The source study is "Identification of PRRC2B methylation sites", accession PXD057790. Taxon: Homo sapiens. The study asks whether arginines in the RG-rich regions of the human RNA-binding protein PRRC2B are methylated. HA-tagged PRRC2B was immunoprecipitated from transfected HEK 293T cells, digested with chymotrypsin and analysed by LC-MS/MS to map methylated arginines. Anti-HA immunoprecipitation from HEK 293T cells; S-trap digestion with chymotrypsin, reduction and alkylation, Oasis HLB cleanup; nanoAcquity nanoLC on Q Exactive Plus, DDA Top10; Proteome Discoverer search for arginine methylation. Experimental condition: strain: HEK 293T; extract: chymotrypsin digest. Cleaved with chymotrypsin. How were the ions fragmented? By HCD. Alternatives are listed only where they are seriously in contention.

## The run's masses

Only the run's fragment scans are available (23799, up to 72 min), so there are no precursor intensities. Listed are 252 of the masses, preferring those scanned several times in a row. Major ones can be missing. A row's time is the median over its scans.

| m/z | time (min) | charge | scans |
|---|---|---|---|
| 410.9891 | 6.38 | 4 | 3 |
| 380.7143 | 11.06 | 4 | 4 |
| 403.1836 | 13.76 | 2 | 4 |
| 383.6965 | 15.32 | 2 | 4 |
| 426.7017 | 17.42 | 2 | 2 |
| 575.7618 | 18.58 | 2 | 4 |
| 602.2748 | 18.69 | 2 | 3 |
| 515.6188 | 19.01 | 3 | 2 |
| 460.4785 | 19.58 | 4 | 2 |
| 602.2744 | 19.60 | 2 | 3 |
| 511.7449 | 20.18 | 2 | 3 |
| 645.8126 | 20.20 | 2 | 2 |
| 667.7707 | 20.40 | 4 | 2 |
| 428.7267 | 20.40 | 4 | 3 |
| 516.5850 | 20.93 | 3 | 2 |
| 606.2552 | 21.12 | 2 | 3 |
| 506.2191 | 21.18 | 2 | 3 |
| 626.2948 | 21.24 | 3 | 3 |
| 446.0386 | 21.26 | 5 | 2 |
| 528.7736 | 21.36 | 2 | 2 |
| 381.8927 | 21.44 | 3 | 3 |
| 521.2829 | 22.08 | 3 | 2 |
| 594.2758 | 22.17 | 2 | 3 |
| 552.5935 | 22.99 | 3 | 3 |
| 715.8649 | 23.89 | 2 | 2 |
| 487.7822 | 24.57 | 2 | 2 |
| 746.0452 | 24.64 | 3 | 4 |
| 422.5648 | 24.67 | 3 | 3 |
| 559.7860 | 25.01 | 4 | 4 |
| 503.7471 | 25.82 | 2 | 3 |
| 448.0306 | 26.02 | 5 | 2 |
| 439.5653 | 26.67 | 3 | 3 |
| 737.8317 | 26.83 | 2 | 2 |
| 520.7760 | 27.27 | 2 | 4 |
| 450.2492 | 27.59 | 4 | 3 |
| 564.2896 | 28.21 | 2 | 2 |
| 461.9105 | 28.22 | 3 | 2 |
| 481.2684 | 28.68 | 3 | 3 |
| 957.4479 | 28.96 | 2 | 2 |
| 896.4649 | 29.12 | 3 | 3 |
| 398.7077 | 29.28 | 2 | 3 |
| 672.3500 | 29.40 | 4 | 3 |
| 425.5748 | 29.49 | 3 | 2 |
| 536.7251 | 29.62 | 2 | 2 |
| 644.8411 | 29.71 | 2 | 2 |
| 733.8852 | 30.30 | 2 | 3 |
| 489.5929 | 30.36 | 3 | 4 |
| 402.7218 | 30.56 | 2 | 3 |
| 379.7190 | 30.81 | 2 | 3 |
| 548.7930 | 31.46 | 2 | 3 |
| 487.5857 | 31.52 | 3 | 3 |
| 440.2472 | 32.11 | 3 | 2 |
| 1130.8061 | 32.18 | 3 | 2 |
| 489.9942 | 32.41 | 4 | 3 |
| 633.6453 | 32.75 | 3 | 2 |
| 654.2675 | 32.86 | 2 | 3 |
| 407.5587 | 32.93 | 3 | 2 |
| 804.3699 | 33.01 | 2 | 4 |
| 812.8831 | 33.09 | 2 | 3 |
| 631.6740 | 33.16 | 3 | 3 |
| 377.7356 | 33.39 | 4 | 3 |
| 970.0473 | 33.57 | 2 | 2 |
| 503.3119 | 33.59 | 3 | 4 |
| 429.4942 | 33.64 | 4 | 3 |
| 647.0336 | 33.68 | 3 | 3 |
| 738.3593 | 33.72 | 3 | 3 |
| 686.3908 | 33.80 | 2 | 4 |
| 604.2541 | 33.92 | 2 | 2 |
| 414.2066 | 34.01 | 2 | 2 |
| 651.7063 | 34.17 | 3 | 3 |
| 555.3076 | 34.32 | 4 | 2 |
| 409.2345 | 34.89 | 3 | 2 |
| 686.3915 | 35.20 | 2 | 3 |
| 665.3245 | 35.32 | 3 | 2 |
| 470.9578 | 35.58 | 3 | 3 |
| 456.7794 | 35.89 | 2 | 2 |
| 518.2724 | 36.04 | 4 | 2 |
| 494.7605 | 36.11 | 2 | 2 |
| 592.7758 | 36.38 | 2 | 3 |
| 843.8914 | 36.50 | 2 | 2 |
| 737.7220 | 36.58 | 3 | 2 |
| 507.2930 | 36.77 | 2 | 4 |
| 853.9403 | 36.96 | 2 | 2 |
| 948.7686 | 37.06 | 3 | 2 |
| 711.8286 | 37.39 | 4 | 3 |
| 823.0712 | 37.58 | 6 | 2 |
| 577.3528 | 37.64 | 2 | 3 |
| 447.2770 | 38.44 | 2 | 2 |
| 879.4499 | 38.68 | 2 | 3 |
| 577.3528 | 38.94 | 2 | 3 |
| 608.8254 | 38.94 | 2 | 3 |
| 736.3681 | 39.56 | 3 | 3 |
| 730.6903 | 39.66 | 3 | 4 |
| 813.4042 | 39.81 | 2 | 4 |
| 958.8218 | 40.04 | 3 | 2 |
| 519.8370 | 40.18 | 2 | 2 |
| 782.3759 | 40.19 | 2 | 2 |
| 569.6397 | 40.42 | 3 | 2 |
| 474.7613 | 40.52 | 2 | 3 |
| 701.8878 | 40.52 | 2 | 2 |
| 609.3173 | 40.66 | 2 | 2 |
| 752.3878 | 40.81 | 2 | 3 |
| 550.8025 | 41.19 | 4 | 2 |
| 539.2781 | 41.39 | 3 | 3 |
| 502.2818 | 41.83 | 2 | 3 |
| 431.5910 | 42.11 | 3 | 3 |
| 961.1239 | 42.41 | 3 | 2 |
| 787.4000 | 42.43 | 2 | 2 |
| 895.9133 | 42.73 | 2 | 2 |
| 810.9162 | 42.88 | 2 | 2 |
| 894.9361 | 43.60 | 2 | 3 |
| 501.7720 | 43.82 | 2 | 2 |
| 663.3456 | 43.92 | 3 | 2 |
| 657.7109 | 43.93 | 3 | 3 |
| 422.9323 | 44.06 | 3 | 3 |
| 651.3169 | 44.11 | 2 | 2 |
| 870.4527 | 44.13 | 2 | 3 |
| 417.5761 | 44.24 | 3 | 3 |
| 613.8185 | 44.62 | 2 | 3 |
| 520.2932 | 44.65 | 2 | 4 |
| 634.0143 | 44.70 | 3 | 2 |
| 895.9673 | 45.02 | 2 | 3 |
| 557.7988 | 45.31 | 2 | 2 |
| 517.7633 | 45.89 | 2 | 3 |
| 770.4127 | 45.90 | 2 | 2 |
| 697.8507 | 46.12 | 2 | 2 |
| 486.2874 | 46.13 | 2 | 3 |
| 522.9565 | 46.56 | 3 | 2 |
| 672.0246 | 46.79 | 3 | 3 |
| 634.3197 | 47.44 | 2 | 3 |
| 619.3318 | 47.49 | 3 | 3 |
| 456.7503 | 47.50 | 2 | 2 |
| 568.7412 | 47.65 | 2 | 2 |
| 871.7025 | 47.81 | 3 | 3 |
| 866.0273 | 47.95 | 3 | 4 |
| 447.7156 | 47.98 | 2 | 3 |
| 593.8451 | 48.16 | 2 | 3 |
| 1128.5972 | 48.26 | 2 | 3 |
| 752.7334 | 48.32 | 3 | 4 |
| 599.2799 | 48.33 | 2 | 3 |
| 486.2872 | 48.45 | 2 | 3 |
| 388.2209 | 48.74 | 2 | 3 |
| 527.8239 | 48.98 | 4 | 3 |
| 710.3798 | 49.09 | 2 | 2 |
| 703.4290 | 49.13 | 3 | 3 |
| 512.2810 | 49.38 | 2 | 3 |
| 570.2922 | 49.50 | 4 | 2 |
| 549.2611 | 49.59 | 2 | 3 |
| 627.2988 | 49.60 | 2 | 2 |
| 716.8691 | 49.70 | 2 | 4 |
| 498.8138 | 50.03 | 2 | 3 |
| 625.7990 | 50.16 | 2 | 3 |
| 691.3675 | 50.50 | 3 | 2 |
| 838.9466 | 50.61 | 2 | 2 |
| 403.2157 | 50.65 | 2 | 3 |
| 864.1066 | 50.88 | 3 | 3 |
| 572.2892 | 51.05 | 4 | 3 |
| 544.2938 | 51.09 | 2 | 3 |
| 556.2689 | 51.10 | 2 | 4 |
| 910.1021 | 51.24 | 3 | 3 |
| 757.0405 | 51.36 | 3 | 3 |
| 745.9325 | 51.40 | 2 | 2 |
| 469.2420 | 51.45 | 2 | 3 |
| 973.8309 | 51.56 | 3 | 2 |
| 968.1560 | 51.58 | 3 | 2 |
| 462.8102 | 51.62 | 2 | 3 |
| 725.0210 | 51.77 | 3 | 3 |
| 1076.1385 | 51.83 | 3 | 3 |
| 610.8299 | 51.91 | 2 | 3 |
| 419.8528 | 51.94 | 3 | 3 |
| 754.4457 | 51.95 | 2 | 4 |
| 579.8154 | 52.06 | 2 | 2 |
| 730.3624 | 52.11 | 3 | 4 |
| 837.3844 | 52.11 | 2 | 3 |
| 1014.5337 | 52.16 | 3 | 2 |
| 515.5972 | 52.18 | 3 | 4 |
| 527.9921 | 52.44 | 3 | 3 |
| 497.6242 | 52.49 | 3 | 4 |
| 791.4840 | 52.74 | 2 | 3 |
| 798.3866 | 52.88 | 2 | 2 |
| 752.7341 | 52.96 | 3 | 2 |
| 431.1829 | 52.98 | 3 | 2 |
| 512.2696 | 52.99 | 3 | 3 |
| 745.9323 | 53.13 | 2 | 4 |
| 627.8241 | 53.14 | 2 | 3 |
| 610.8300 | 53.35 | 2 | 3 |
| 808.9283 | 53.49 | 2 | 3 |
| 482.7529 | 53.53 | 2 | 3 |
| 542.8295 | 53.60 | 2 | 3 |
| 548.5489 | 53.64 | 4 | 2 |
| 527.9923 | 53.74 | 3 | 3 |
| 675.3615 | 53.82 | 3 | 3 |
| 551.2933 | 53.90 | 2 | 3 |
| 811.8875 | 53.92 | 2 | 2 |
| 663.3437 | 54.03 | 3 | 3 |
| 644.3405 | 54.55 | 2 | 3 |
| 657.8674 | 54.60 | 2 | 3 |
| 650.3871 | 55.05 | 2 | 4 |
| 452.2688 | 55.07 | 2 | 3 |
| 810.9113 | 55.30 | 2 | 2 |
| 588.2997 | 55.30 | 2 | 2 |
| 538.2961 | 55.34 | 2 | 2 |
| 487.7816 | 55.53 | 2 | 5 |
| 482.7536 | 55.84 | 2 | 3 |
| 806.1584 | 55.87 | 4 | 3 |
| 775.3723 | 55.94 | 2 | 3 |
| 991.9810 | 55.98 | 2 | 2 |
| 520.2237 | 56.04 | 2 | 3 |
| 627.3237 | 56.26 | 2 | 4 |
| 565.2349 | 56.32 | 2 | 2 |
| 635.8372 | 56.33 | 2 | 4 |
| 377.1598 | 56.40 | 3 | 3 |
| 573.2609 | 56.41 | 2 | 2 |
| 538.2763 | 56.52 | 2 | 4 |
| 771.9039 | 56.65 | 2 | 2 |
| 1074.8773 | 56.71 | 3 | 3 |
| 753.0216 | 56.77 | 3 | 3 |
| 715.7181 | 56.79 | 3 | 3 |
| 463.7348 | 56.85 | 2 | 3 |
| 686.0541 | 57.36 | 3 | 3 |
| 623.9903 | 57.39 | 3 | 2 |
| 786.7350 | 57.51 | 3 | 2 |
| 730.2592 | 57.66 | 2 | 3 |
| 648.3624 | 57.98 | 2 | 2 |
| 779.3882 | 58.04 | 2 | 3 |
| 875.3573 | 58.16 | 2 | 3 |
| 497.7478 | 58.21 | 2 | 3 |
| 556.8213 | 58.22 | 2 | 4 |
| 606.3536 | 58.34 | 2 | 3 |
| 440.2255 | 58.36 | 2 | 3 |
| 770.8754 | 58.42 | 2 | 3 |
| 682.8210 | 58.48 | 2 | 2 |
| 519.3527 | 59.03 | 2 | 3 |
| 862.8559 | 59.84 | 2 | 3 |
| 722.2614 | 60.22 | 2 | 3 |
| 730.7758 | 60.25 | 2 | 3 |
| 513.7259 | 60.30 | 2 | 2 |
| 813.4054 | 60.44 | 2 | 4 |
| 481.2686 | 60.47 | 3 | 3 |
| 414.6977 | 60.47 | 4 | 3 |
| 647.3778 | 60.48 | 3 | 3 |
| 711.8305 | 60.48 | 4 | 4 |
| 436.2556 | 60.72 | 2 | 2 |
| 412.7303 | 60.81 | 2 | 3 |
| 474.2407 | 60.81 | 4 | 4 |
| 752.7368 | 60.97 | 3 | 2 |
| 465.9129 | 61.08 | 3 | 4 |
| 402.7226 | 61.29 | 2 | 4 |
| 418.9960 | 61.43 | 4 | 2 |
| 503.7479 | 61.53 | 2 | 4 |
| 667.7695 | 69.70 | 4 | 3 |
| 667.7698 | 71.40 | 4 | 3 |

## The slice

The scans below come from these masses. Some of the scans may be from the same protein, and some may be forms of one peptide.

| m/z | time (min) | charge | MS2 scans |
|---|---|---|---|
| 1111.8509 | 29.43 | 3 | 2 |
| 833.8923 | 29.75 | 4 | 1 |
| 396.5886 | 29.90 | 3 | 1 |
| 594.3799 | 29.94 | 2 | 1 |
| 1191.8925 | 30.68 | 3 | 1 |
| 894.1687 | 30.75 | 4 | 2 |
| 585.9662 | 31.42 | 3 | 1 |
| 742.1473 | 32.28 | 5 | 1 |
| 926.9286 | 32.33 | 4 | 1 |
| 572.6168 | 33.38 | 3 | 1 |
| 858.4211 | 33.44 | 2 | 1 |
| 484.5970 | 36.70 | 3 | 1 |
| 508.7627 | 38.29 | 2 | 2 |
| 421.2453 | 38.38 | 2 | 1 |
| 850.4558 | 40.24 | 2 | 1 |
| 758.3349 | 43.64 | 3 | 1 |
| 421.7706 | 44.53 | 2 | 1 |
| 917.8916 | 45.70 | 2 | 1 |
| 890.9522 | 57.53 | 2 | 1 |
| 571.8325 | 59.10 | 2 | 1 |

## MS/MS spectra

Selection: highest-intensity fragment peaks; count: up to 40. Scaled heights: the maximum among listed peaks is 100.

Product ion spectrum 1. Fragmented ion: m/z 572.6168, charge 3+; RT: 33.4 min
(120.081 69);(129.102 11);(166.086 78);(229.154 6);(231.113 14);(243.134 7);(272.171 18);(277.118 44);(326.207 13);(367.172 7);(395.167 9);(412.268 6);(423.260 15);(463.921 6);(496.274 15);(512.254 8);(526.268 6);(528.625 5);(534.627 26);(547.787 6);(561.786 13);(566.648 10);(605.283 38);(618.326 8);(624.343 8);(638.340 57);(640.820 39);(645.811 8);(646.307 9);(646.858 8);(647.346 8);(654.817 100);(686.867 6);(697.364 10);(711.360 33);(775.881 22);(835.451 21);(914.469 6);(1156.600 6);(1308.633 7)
Explained peaks: y1 +F (166.086); b4 (395.167); b9(2+) (512.254); b11(2+) +EG (605.283); b12 +V (1308.633); b12(2+) (654.817); b13(2+) +I (711.360); b14(2+) +E (775.881); y2-18 (277.118); b12-18(2+) (645.811); b12-17(2+) (646.307); a4 (367.172); int(IE) (243.134); immonium F (120.081)
Interpretation: ADAHKERTNEGVIEF (confidence 0.90)
From: Serine/arginine-rich splicing factor 6 (SRSF6, Q13247)

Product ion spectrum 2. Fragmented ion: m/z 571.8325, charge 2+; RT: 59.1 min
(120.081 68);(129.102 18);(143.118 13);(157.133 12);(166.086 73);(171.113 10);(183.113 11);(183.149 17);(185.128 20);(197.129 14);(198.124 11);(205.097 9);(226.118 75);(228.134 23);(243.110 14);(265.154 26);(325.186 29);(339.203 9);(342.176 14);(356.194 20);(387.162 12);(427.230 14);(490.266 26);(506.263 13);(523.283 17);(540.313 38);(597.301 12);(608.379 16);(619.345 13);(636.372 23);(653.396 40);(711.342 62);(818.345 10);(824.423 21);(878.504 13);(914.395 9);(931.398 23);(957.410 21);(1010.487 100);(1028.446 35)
Explained peaks: y1 +F (166.086); y2 +V (265.154); y4 +PQ (490.266); b2 +LA (185.128); b5 +LNQ (540.313); b6 +L (653.396); b8 +PQ (878.504); b5-17 (523.283); b6-17 (636.372); a2 (157.133); int(PQV) (325.186); int(QLP) (339.203); int(LNQ) (356.194); int(ALNQ) (427.230); immonium F (120.081)
Interpretation: LALNQLPQVF (confidence 0.99)
From: Dolichyl pyrophosphate Glc1Man9GlcNAc2 alpha-1,3-glucosyltransferase (ALG8, Q9BVK2)

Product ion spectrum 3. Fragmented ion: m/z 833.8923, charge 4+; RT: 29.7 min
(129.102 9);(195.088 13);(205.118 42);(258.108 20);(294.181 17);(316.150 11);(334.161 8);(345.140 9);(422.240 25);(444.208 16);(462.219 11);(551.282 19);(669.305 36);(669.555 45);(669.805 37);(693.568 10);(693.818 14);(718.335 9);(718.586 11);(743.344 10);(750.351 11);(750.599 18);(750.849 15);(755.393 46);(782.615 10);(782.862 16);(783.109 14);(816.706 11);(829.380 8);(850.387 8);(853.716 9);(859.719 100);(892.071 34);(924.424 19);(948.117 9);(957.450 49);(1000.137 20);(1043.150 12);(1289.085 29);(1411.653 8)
Explained peaks: y2 +SV (205.118); y3 +E (334.161); y4 +Q (462.219); y7 +PPV (755.393); b2 +HG (195.088); b18(2+) (829.380); b23(3+) (743.344); b25(3+) +GY (816.706); b26(2+) +E (1289.085); b26(3+) (859.719); b27(3+) +P (892.071); b28(3+) +P (924.424); b29(3+) +V (957.450); b30(3+) +Q (1000.137); b31(3+) +E (1043.150); y3-18 (316.150); y4-18 (444.208); int(QE) (258.108); int(PPV) (294.181); int(QES) (345.140); int(PPVQ) (422.240); int(PPVQE) (551.282)
Interpretation: HGEGSSSGKATGDETGAKVERADGYEPPVQESV with an M+1 precursor (confidence 0.90)
From: Small ribosomal subunit protein eS1 (RPS3A, P61247)

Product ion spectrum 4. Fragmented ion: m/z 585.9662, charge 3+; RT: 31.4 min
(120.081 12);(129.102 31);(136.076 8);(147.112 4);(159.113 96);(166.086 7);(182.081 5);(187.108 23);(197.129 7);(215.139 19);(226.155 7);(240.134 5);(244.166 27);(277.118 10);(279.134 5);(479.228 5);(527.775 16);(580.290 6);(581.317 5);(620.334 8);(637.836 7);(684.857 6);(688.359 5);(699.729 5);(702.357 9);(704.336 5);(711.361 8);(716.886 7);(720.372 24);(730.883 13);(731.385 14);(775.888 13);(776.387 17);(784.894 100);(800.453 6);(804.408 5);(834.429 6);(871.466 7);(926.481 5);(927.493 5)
Explained peaks: y1 +F (166.086); y10(2+) (620.334); y11(2+) +E (684.857); y12(2+) +A (720.372); y13(2+) +E (784.894); y14(2+) +V (834.429); b2 +SV (187.108); b13(2+) (730.883); y2-18 (277.118); y12-18(2+) (711.361); y13-18(2+) (775.888); y13-17(2+) (776.387); a2 (159.113); int(PV) (197.129); immonium F (120.081); b13(2+)+i (731.385)
Interpretation: SVEAEERIGRPVHEF with an M+1 precursor (confidence 0.99)
From: Ribosomal oxygenase 2 (RIOX2, Q8IUF8)

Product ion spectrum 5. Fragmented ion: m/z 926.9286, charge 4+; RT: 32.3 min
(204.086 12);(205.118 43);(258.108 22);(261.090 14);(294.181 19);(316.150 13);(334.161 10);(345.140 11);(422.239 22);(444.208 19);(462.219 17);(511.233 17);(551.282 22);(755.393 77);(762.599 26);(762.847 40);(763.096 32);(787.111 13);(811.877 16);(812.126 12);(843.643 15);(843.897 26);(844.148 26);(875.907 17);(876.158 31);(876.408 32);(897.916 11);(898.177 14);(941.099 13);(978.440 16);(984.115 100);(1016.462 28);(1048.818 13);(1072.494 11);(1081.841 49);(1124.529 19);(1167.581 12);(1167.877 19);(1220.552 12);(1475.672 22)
Explained peaks: y2 +SV (205.118); y3 +E (334.161); y4 +Q (462.219); y7 +PPV (755.393); b2 +ME (261.090); b4 +LH (511.233); b28(3+) (941.099); b29(2+) +E (1475.672); b29(3+) (984.115); b30(3+) +P (1016.462); b31(3+) +P (1048.818); b32(3+) +V (1081.841); b33(3+) +Q (1124.529); y3-18 (316.150); y4-18 (444.208); y20-17(2+) (1072.494); int(QE) (258.108); int(PPV) (294.181); int(QES) (345.140); int(PPVQ) (422.239); int(PPVQE) (551.282)
Interpretation: MELHGEGSSSGKATGDETGAKVERADGYEPPVQESV (confidence 0.90)
From: Small ribosomal subunit protein eS1 (RPS3A, P61247)

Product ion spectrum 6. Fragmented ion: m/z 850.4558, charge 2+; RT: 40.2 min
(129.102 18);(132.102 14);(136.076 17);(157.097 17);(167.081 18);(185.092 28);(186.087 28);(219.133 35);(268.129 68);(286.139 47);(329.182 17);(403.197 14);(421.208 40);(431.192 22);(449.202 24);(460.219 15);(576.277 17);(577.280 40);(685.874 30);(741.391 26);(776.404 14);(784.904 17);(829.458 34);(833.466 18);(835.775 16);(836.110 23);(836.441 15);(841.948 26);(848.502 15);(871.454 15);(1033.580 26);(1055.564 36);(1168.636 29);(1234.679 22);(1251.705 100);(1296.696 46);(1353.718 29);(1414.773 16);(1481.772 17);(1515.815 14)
Explained peaks: nothing assigned
Interpretation: no reliable match

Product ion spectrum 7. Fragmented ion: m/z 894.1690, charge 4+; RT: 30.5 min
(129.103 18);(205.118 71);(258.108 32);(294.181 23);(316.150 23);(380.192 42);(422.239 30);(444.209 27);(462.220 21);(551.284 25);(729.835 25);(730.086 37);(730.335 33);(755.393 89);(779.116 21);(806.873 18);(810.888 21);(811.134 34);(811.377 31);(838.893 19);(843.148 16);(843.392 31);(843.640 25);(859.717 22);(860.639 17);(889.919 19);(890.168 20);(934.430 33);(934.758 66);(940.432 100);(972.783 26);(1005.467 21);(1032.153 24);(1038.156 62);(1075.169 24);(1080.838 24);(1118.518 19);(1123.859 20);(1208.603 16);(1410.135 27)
Against scan 5, the neutral mass is about 131.04 Da lighter. The peaks in common include that scan's y2, y4 and y7. Moved by the same mass, divided by the ion's charge: that scan's b4 to 380.192 (b3 here), b29(2+) to 1410.135 (b28(2+) here), b29(3+) to 940.432 (b28(3+) here), b30(3+) to 972.783 (b29(3+) here), b32(3+) to 1038.156 (b31(3+) here).
Explained peaks: y2 +SV (205.118); y4 +QE (462.220); y7 +PPV (755.393); b3 +ELH (380.192); b28(2+) (1410.135); b28(3+) (940.432); b29(3+) +P (972.783); b31(3+) +PV (1038.156); b32(3+) +Q (1080.838); b33(3+) +E (1123.859); y3-18 (316.150); y4-18 (444.209); prec-17(4+) (889.919); int(QE) (258.108); int(PPV) (294.181); int(PPVQ) (422.239); int(PPVQE) (551.284); prec-17(4+)+i (890.168)
Interpretation: ELHGEGSSSGKATGDETGAKVERADGYEPPVQESV (confidence 0.60); or something else (confidence 0.40)
From: Small ribosomal subunit protein eS1 (RPS3A, P61247), if the peptide is right

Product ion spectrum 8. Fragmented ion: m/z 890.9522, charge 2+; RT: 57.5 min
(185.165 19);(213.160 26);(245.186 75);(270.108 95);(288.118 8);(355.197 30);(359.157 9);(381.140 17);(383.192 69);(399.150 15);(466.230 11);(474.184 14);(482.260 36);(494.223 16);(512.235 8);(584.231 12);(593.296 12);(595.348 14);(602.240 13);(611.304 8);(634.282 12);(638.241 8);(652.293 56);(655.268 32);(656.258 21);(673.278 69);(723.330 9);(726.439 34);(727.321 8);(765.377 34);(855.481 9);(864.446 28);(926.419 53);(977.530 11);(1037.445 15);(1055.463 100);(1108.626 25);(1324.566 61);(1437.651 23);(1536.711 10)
Explained peaks: y2 +LL (245.186); y7 (726.439); y8 +E (855.481); y11 +PGV (1108.626); b3 +TGE (288.118); b4 +A (359.157); b5 +D (474.184); b6 +Q (602.240); b7 +A (673.278); b10 +PGV (926.419); b11 +E (1055.463); b14 +PGD (1324.566); b15 +I (1437.651); b16 +V (1536.711); b3-18 (270.108); b6-18 (584.231); b7-18 (655.268); b7-17 (656.258); b11-18 (1037.445); int(IV-28) (185.165); int(IV) (213.160); int(PGVE) (383.192); int(EPGD) (399.150); int(PGDIV) (482.260); int(PGDIVL) (595.348)
Interpretation: TGEADQAPGVEPGDIVLL (confidence 0.99)
From: DnaJ homolog subfamily A member 2 (DNAJA2, O60884)

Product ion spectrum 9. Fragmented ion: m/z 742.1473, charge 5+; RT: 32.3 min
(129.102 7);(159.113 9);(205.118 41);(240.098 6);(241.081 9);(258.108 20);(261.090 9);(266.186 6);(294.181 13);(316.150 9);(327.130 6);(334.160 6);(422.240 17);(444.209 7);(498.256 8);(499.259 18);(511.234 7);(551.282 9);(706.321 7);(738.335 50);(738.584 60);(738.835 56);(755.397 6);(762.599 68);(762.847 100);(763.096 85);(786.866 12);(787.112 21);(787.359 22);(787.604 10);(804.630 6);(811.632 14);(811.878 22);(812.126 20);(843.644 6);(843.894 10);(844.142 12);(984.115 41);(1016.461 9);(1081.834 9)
Explained peaks: y2 +SV (205.118); y3 +E (334.160); y7 (755.397); b2 +ME (261.090); b4 +LH (511.234); b29(3+) (984.115); b30(3+) +P (1016.461); b32(3+) +PV (1081.834); y3-18 (316.150); y4-18 (444.209); b15-18(2+) (706.321); prec-17(5+) (738.335); int(PPV) (294.181); int(PPVQ) (422.240); int(PPVQE) (551.282)
Interpretation: MELHGEGSSSGKATGDETGAKVERADGYEPPVQESV with an M+2 precursor (confidence 0.60); or something else (confidence 0.40)
From: Small ribosomal subunit protein eS1 (RPS3A, P61247), if the peptide is right

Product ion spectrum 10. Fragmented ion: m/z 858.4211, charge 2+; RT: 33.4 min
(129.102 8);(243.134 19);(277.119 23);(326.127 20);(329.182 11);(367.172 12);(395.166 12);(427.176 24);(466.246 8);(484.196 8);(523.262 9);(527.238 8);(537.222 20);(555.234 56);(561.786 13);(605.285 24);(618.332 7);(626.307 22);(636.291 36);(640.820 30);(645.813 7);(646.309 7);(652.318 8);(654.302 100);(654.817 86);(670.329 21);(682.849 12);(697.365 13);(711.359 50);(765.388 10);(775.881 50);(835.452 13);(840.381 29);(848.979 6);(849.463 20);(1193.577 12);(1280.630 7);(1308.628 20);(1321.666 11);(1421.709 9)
Same neutral mass as scan 1, at another charge and at about the same time. Shared peaks include that scan's b4, b11(2+), b12, b12(2+), b13(2+) and b14(2+).
Explained peaks: y10 (1193.577); y11 +K (1321.666); y13(2+) +AH (765.388); b4 (395.166); b5 +K (523.262); b11(2+) (605.285); b12 +V (1308.628); b12(2+) (654.817); b13 +I (1421.709); b13(2+) (711.359); b14(2+) +E (775.881); y2-18 (277.119); b12-18(2+) (645.813); b12-17(2+) (646.309); a4 (367.172); a12 (1280.630)
Interpretation: ADAHKERTNEGVIEF (confidence 0.99)
From: Serine/arginine-rich splicing factor 6 (SRSF6, Q13247)

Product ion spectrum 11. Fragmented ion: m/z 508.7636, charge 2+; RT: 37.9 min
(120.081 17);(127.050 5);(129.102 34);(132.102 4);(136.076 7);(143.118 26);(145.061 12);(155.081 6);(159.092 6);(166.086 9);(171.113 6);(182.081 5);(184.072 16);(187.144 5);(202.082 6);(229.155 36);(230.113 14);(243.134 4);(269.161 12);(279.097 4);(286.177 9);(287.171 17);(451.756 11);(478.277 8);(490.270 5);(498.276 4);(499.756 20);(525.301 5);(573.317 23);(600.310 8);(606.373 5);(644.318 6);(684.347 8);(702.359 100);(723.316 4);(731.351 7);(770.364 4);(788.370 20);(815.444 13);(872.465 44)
Explained peaks: y1 +L (132.102); y6 (702.359); y7 +L (815.444); y8 +G (872.465); b2 +SG (145.061); b3 +G (202.082); y6-18 (684.347); b2-18 (127.050); b3-18 (184.072); prec-18(2+) (499.756); int(GL-28) (143.118); int(GL) (171.113)
Interpretation: SGGLGEPRML (confidence 0.85); or something else (confidence 0.15)
From: Probable G-protein coupled receptor 179 (GPR179, Q6PRD1)
Probable co-eluting peptide: GSGIERMGPL [z=2] - y2 (229.155); y3 (286.177); y5 (573.317); b6 (600.310); b7 (731.351); b8 (788.370)

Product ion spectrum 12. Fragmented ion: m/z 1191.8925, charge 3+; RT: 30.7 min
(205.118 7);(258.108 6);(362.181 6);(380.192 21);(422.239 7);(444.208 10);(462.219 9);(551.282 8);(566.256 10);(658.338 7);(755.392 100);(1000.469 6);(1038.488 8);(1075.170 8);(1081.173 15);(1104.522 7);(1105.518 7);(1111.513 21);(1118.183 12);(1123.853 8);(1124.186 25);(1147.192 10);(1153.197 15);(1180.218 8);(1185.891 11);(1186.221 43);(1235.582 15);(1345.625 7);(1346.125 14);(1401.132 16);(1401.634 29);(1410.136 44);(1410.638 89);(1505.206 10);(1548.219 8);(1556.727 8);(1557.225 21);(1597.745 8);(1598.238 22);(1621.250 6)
Compared with scan 5, the neutral mass is about 131.03 Da lighter. Recurring here: that scan's y2, y4 and y7. Shifted by that mass, divided by the ion's charge: that scan's b29(2+) to 1410.136 (b28(2+) here).
Explained peaks: y2 +SV (205.118); y4 +QE (462.219); y6 +PV (658.338); y7 +P (755.392); y10 +GYE (1104.522); y32(2+) (1597.745); b3 +ELH (380.192); b5 +GE (566.256); b25(2+) (1235.582); b27(2+) +GY (1345.625); b28(2+) +E (1410.136); b31(2+) +PPV (1556.727); y4-18 (444.208); b3-18 (362.181); b28-18(2+) (1401.132); b28-17(2+) (1401.634); b31-17(2+) (1548.219); prec-18(3+) (1185.891); prec-17(3+) (1186.221); int(QE) (258.108); int(PPVQ) (422.239); int(PPVQE) (551.282); y10+i (1105.518); b27(2+)+i (1346.125); b28(2+)+i (1410.638); b31(2+)+i (1557.225); y32(2+)+i (1598.238)
Interpretation: ELHGEGSSSGKATGDETGAKVERADGYEPPVQESV (confidence 0.60); or something else (confidence 0.40)
From: Small ribosomal subunit protein eS1 (RPS3A, P61247), if the peptide is right

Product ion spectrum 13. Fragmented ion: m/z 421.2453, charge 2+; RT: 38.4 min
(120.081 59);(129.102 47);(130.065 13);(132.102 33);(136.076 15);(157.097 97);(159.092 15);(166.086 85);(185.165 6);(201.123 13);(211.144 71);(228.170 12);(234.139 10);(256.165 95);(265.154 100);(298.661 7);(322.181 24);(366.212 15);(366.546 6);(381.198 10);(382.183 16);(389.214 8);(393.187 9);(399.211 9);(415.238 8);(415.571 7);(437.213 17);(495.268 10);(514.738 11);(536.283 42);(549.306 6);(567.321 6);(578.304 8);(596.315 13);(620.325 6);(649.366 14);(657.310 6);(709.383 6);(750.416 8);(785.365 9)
Explained peaks: nothing assigned
Interpretation: not identified

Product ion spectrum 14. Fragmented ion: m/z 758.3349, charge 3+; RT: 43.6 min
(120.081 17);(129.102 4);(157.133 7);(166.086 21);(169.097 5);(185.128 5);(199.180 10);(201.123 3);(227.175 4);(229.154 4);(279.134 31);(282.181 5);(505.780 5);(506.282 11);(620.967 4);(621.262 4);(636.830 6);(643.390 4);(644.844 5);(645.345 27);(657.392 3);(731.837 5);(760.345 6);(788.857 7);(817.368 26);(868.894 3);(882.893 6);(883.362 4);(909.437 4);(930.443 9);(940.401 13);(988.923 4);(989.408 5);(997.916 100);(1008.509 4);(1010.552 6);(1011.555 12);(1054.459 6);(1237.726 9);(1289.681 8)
Explained peaks: y1 +F (166.086); b5 (621.262); b14(2+) (731.837); b15(2+) +G (760.345); b16(2+) +G (788.857); b17(2+) +G (817.368); b18(2+) +M (882.893); b19(2+) +D (940.401); b20(2+) +D (997.916); b21(2+) +I (1054.459); b20-17(2+) (989.408); immonium F (120.081)
Interpretation: DRYGEQGLREGSGGGGGMDDIF (confidence 0.90)
From: DnaJ homolog subfamily A member 2 (DNAJA2, O60884)

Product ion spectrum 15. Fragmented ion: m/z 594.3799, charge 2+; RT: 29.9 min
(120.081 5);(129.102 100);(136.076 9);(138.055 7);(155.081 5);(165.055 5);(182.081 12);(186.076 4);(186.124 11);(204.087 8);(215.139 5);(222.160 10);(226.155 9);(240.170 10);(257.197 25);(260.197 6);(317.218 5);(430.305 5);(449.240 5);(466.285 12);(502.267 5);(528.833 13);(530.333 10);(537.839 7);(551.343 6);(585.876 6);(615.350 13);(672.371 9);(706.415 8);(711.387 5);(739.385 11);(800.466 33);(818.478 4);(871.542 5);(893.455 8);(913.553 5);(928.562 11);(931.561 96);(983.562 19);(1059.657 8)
Explained peaks: y2 +KL (260.197); y3 +G (317.218); y4 +L (430.305); y6 +FE (706.415); y8 +PK (931.561); y8(2+) (466.285); y9 +K (1059.657); y9(2+) (530.333); b2 +KK (257.197); b7 (871.542); b8 +G (928.562); b9(2+) +K (528.833); y8-18 (913.553); b2-17 (240.170); int(GK) (186.124); int(KP) (226.155); int(PKFE) (502.267); int(PKFEL) (615.350); int(PKFELG) (672.371); immonium F (120.081)
Interpretation: KKPKFELGKL (confidence 0.99)
From: Small ribosomal subunit protein eS1 (RPS3A, P61247)

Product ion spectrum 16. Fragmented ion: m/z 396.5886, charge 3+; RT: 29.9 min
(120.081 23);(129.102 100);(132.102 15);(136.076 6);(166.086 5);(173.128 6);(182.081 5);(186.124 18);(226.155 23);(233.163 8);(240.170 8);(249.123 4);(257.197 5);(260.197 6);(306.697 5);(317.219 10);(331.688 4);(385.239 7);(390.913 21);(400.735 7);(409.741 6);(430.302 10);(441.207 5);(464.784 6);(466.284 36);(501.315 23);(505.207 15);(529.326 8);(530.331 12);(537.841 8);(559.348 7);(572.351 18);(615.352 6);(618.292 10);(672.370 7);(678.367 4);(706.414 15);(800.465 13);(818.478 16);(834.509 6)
The same neutral mass as scan 15, in a different charge state and at about the same time. Recurring here: that scan's b2, y2, y3, y4, y6, y8(2+) and y9(2+).
Explained peaks: y1 +L (132.102); y2 +K (260.197); y3 +G (317.219); y4 +L (430.302); y5 +E (559.348); y6 +F (706.414); y7 +K (834.509); y8(2+) +P (466.284); y9(2+) +K (530.331); b2 +KK (257.197); b2(2+) (129.102); b8(2+) (464.784); b2-17 (240.170); b4-17(2+) (233.163); b5-17(2+) (306.697); prec-17(3+) (390.913); int(GK) (186.124); int(KP) (226.155); int(PKFEL) (615.352); int(PKFELG) (672.370); immonium F (120.081)
Interpretation: KKPKFELGKL (confidence 0.99)
From: Small ribosomal subunit protein eS1 (RPS3A, P61247)
Probable co-eluting peptide: KM(ox)GGDIANRVL [z=3] - y4 (501.315); b5 (505.207); y5 (572.351); b6 (618.292); y7 (800.465)

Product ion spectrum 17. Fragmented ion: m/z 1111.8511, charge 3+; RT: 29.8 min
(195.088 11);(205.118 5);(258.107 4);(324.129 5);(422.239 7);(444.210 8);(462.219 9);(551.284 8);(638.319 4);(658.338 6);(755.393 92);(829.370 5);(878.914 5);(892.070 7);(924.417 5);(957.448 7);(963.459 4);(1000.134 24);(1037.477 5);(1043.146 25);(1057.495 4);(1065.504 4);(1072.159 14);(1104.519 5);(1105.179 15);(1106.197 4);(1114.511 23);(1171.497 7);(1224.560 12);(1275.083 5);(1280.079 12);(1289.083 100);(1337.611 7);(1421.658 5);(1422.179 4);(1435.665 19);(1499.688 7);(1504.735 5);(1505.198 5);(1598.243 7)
Explained peaks: y2 +SV (205.118); y4 +QE (462.219); y6 +PV (658.338); y7 +P (755.393); y10 +GYE (1104.519); b2 +HG (195.088); b3 +E (324.129); b13 (1171.497); b18(2+) (829.370); b19(2+) +V (878.914); b23(2+) (1114.511); b25(2+) +GY (1224.560); b26(2+) +E (1289.083); b27(2+) +P (1337.611); b29(2+) +PV (1435.665); b30(2+) +Q (1499.688); y4-18 (444.210); b26-18(2+) (1280.079); prec-18(3+) (1105.179); int(QE) (258.107); int(PPVQ) (422.239); int(PPVQE) (551.284); int(PPVQES) (638.319)
Interpretation: HGEGSSSGKATGDETGAKVERADGYEPPVQESV with an M+2 precursor (confidence 0.90)
From: Small ribosomal subunit protein eS1 (RPS3A, P61247)

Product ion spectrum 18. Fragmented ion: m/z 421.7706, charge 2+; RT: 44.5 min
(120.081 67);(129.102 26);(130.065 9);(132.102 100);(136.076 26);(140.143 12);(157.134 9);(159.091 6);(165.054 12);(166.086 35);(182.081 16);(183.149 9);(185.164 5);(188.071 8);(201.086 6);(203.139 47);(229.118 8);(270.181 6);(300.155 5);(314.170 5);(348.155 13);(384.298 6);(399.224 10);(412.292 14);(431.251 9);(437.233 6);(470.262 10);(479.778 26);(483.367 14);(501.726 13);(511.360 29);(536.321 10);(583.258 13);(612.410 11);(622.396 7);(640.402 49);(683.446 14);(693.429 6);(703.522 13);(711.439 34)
Explained peaks: y1 +L (132.102); y2 +A (203.139); y4 +VE (431.251); b4 (412.292); b5 +V (511.360); b6 +E (640.402); b7 +A (711.439); y3-18 (314.170); b6-18 (622.396); b7-18 (693.429); a4 (384.298); a5 (483.367); a6 (612.410); a7 (683.446); int(EA) (201.086); int(VE) (229.118); int(GLV) (270.181); int(VEA) (300.155); int(GLVE) (399.224)
Interpretation: KIGLVEAL (confidence 0.98)
From: DnaJ homolog subfamily A member 2 (DNAJA2, O60884)

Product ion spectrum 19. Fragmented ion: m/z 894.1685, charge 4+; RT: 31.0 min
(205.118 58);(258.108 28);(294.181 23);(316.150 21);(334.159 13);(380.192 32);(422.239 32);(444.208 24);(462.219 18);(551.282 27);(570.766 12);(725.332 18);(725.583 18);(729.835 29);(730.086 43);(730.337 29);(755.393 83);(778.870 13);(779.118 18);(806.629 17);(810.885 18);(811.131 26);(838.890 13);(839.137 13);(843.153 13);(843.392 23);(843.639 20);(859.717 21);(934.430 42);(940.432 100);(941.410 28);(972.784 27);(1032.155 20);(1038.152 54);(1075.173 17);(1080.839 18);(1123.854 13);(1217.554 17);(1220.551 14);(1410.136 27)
Compared with scan 5, this peptide measures about 131.04 Da lighter. The peaks in common include scan 5's y2, y3, y4 and y7. Shifted by that mass, divided by the ion's charge: scan 5's b4 to 380.192 (b3 here), b29(2+) to 1410.136 (b28(2+) here), b29(3+) to 940.432 (b28(3+) here), b30(3+) to 972.784 (b29(3+) here), b32(3+) to 1038.152 (b31(3+) here).
Explained peaks: y2 +SV (205.118); y3 +E (334.159); y4 +Q (462.219); y7 +PPV (755.393); b3 +ELH (380.192); b12(2+) (570.766); b28(2+) (1410.136); b28(3+) (940.432); b29(3+) +P (972.784); b31(3+) +PV (1038.152); b32(3+) +Q (1080.839); b33(3+) +E (1123.854); y3-18 (316.150); y4-18 (444.208); int(QE) (258.108); int(PPV) (294.181); int(PPVQ) (422.239); int(PPVQE) (551.282)
Interpretation: ELHGEGSSSGKATGDETGAKVERADGYEPPVQESV (confidence 0.60); or something else (confidence 0.40)
From: Small ribosomal subunit protein eS1 (RPS3A, P61247), if the peptide is right

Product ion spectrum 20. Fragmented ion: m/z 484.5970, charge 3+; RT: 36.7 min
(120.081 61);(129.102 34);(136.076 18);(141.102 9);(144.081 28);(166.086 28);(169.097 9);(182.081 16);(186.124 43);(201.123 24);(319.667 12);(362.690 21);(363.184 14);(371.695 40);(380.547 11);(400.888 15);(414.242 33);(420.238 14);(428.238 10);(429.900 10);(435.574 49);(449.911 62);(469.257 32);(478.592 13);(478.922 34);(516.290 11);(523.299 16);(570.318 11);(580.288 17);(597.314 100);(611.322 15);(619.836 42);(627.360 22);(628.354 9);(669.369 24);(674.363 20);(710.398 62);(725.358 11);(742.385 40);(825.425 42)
Explained peaks: y1 +F (166.086); y3 +RF (469.257); y4 +Q (597.314); y5 +I (710.398); y6 +D (825.425); y9(2+) +REK (619.836); y10(2+) +V (669.369); b5 (627.360); b6 +D (742.385); b6(2+) (371.695); b7(2+) +I (428.238); b9(2+) +QR (570.318); y4-17 (580.288); y9-17(2+) (611.322); b6-17 (725.358); b6-18(2+) (362.690); b6-17(2+) (363.184); a2 (186.124); prec-18(3+) (478.592); prec-17(3+) (478.922); immonium F (120.081)
Interpretation: NVREKDIQRFF (confidence 0.99)
From: Serine/arginine-rich splicing factor 6 (SRSF6, Q13247)

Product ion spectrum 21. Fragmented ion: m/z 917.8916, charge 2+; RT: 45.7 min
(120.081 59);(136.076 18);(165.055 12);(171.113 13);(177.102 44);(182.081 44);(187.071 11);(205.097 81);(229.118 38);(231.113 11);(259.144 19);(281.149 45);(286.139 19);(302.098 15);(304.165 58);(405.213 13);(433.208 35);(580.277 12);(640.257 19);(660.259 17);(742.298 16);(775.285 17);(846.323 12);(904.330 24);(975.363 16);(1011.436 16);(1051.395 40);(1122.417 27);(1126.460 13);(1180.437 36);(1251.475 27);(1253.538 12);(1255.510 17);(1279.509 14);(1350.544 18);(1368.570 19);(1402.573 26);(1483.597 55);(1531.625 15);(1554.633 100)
Explained peaks: y1 +Y (182.081); y2 +V (281.149); y9 (1011.436); y10 +D (1126.460); y11 +E (1255.510); y12 +F (1402.573); y13 +E (1531.625); b2 +GF (205.097); b3 +V (304.165); b4 +E (433.208); b5 +F (580.277); b11 (1253.538); b12 +D (1368.570); b13 +D (1483.597); b13(2+) (742.298); b14 +A (1554.633); a2 (177.102); a4 (405.213); int(AV) (171.113); int(DA) (187.071); int(VE) (229.118); int(DAV) (286.139); int(DAD) (302.098); immonium F (120.081); immonium Y (136.076)
Interpretation: GFVEFEDSRDADDAVY (confidence 0.99)
From: Serine/arginine-rich splicing factor 6 (SRSF6, Q13247)

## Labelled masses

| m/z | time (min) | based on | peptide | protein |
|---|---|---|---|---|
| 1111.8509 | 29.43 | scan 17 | HGEGSSSGKATGDETGAKVERADGYEPPVQESV with an M+2 precursor | RPS3A |
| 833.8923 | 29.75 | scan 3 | HGEGSSSGKATGDETGAKVERADGYEPPVQESV with an M+1 precursor | RPS3A |
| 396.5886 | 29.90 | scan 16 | KKPKFELGKL | RPS3A |
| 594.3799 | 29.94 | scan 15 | KKPKFELGKL | RPS3A |
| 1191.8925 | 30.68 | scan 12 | ELHGEGSSSGKATGDETGAKVERADGYEPPVQESV (uncertain) | RPS3A, if the peptide is right |
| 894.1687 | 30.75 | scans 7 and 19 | ELHGEGSSSGKATGDETGAKVERADGYEPPVQESV (uncertain) | RPS3A, if the peptide is right |
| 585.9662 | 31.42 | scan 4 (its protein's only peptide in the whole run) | SVEAEERIGRPVHEF with an M+1 precursor | RIOX2 (rests on one peptide) |
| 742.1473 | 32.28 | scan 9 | MELHGEGSSSGKATGDETGAKVERADGYEPPVQESV with an M+2 precursor (uncertain) | RPS3A, if the peptide is right |
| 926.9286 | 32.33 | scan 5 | MELHGEGSSSGKATGDETGAKVERADGYEPPVQESV | RPS3A |
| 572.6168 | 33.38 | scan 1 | ADAHKERTNEGVIEF | SRSF6 |
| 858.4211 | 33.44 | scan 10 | ADAHKERTNEGVIEF | SRSF6 |
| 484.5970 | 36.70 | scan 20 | NVREKDIQRFF | SRSF6 |
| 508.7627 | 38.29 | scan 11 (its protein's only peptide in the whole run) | SGGLGEPRML | GPR179 (rests on one peptide) |
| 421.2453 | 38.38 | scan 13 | unknown | - |
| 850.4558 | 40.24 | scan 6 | unknown | - |
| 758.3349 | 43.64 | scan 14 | DRYGEQGLREGSGGGGGMDDIF | DNAJA2 |
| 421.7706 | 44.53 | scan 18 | KIGLVEAL | DNAJA2 |
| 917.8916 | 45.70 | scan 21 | GFVEFEDSRDADDAVY | SRSF6 |
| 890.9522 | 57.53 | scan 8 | TGEADQAPGVEPGDIVLL | DNAJA2 |
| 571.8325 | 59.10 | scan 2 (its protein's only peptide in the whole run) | LALNQLPQVF | ALG8 (rests on one peptide) |

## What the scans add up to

- Scans 1, 10, 20 and 21: 3 peptides of Serine/arginine-rich splicing factor 6 (SRSF6, Q13247). These scans cover residues 12-22, 38-53 and 139-153 of its 344 residues.
- Scans 3, 5, 15, 16 and 17: 3 peptides of Small ribosomal subunit protein eS1 (RPS3A, P61247). These scans cover residues 219-264 of its 264 residues. Scans 7, 9, 12 and 19 may belong here too.
- Scans 8, 14 and 18: 3 peptides of DnaJ homolog subfamily A member 2 (DNAJA2, O60884). These scans cover residues 67-88, 234-251 and 272-279 of its 412 residues.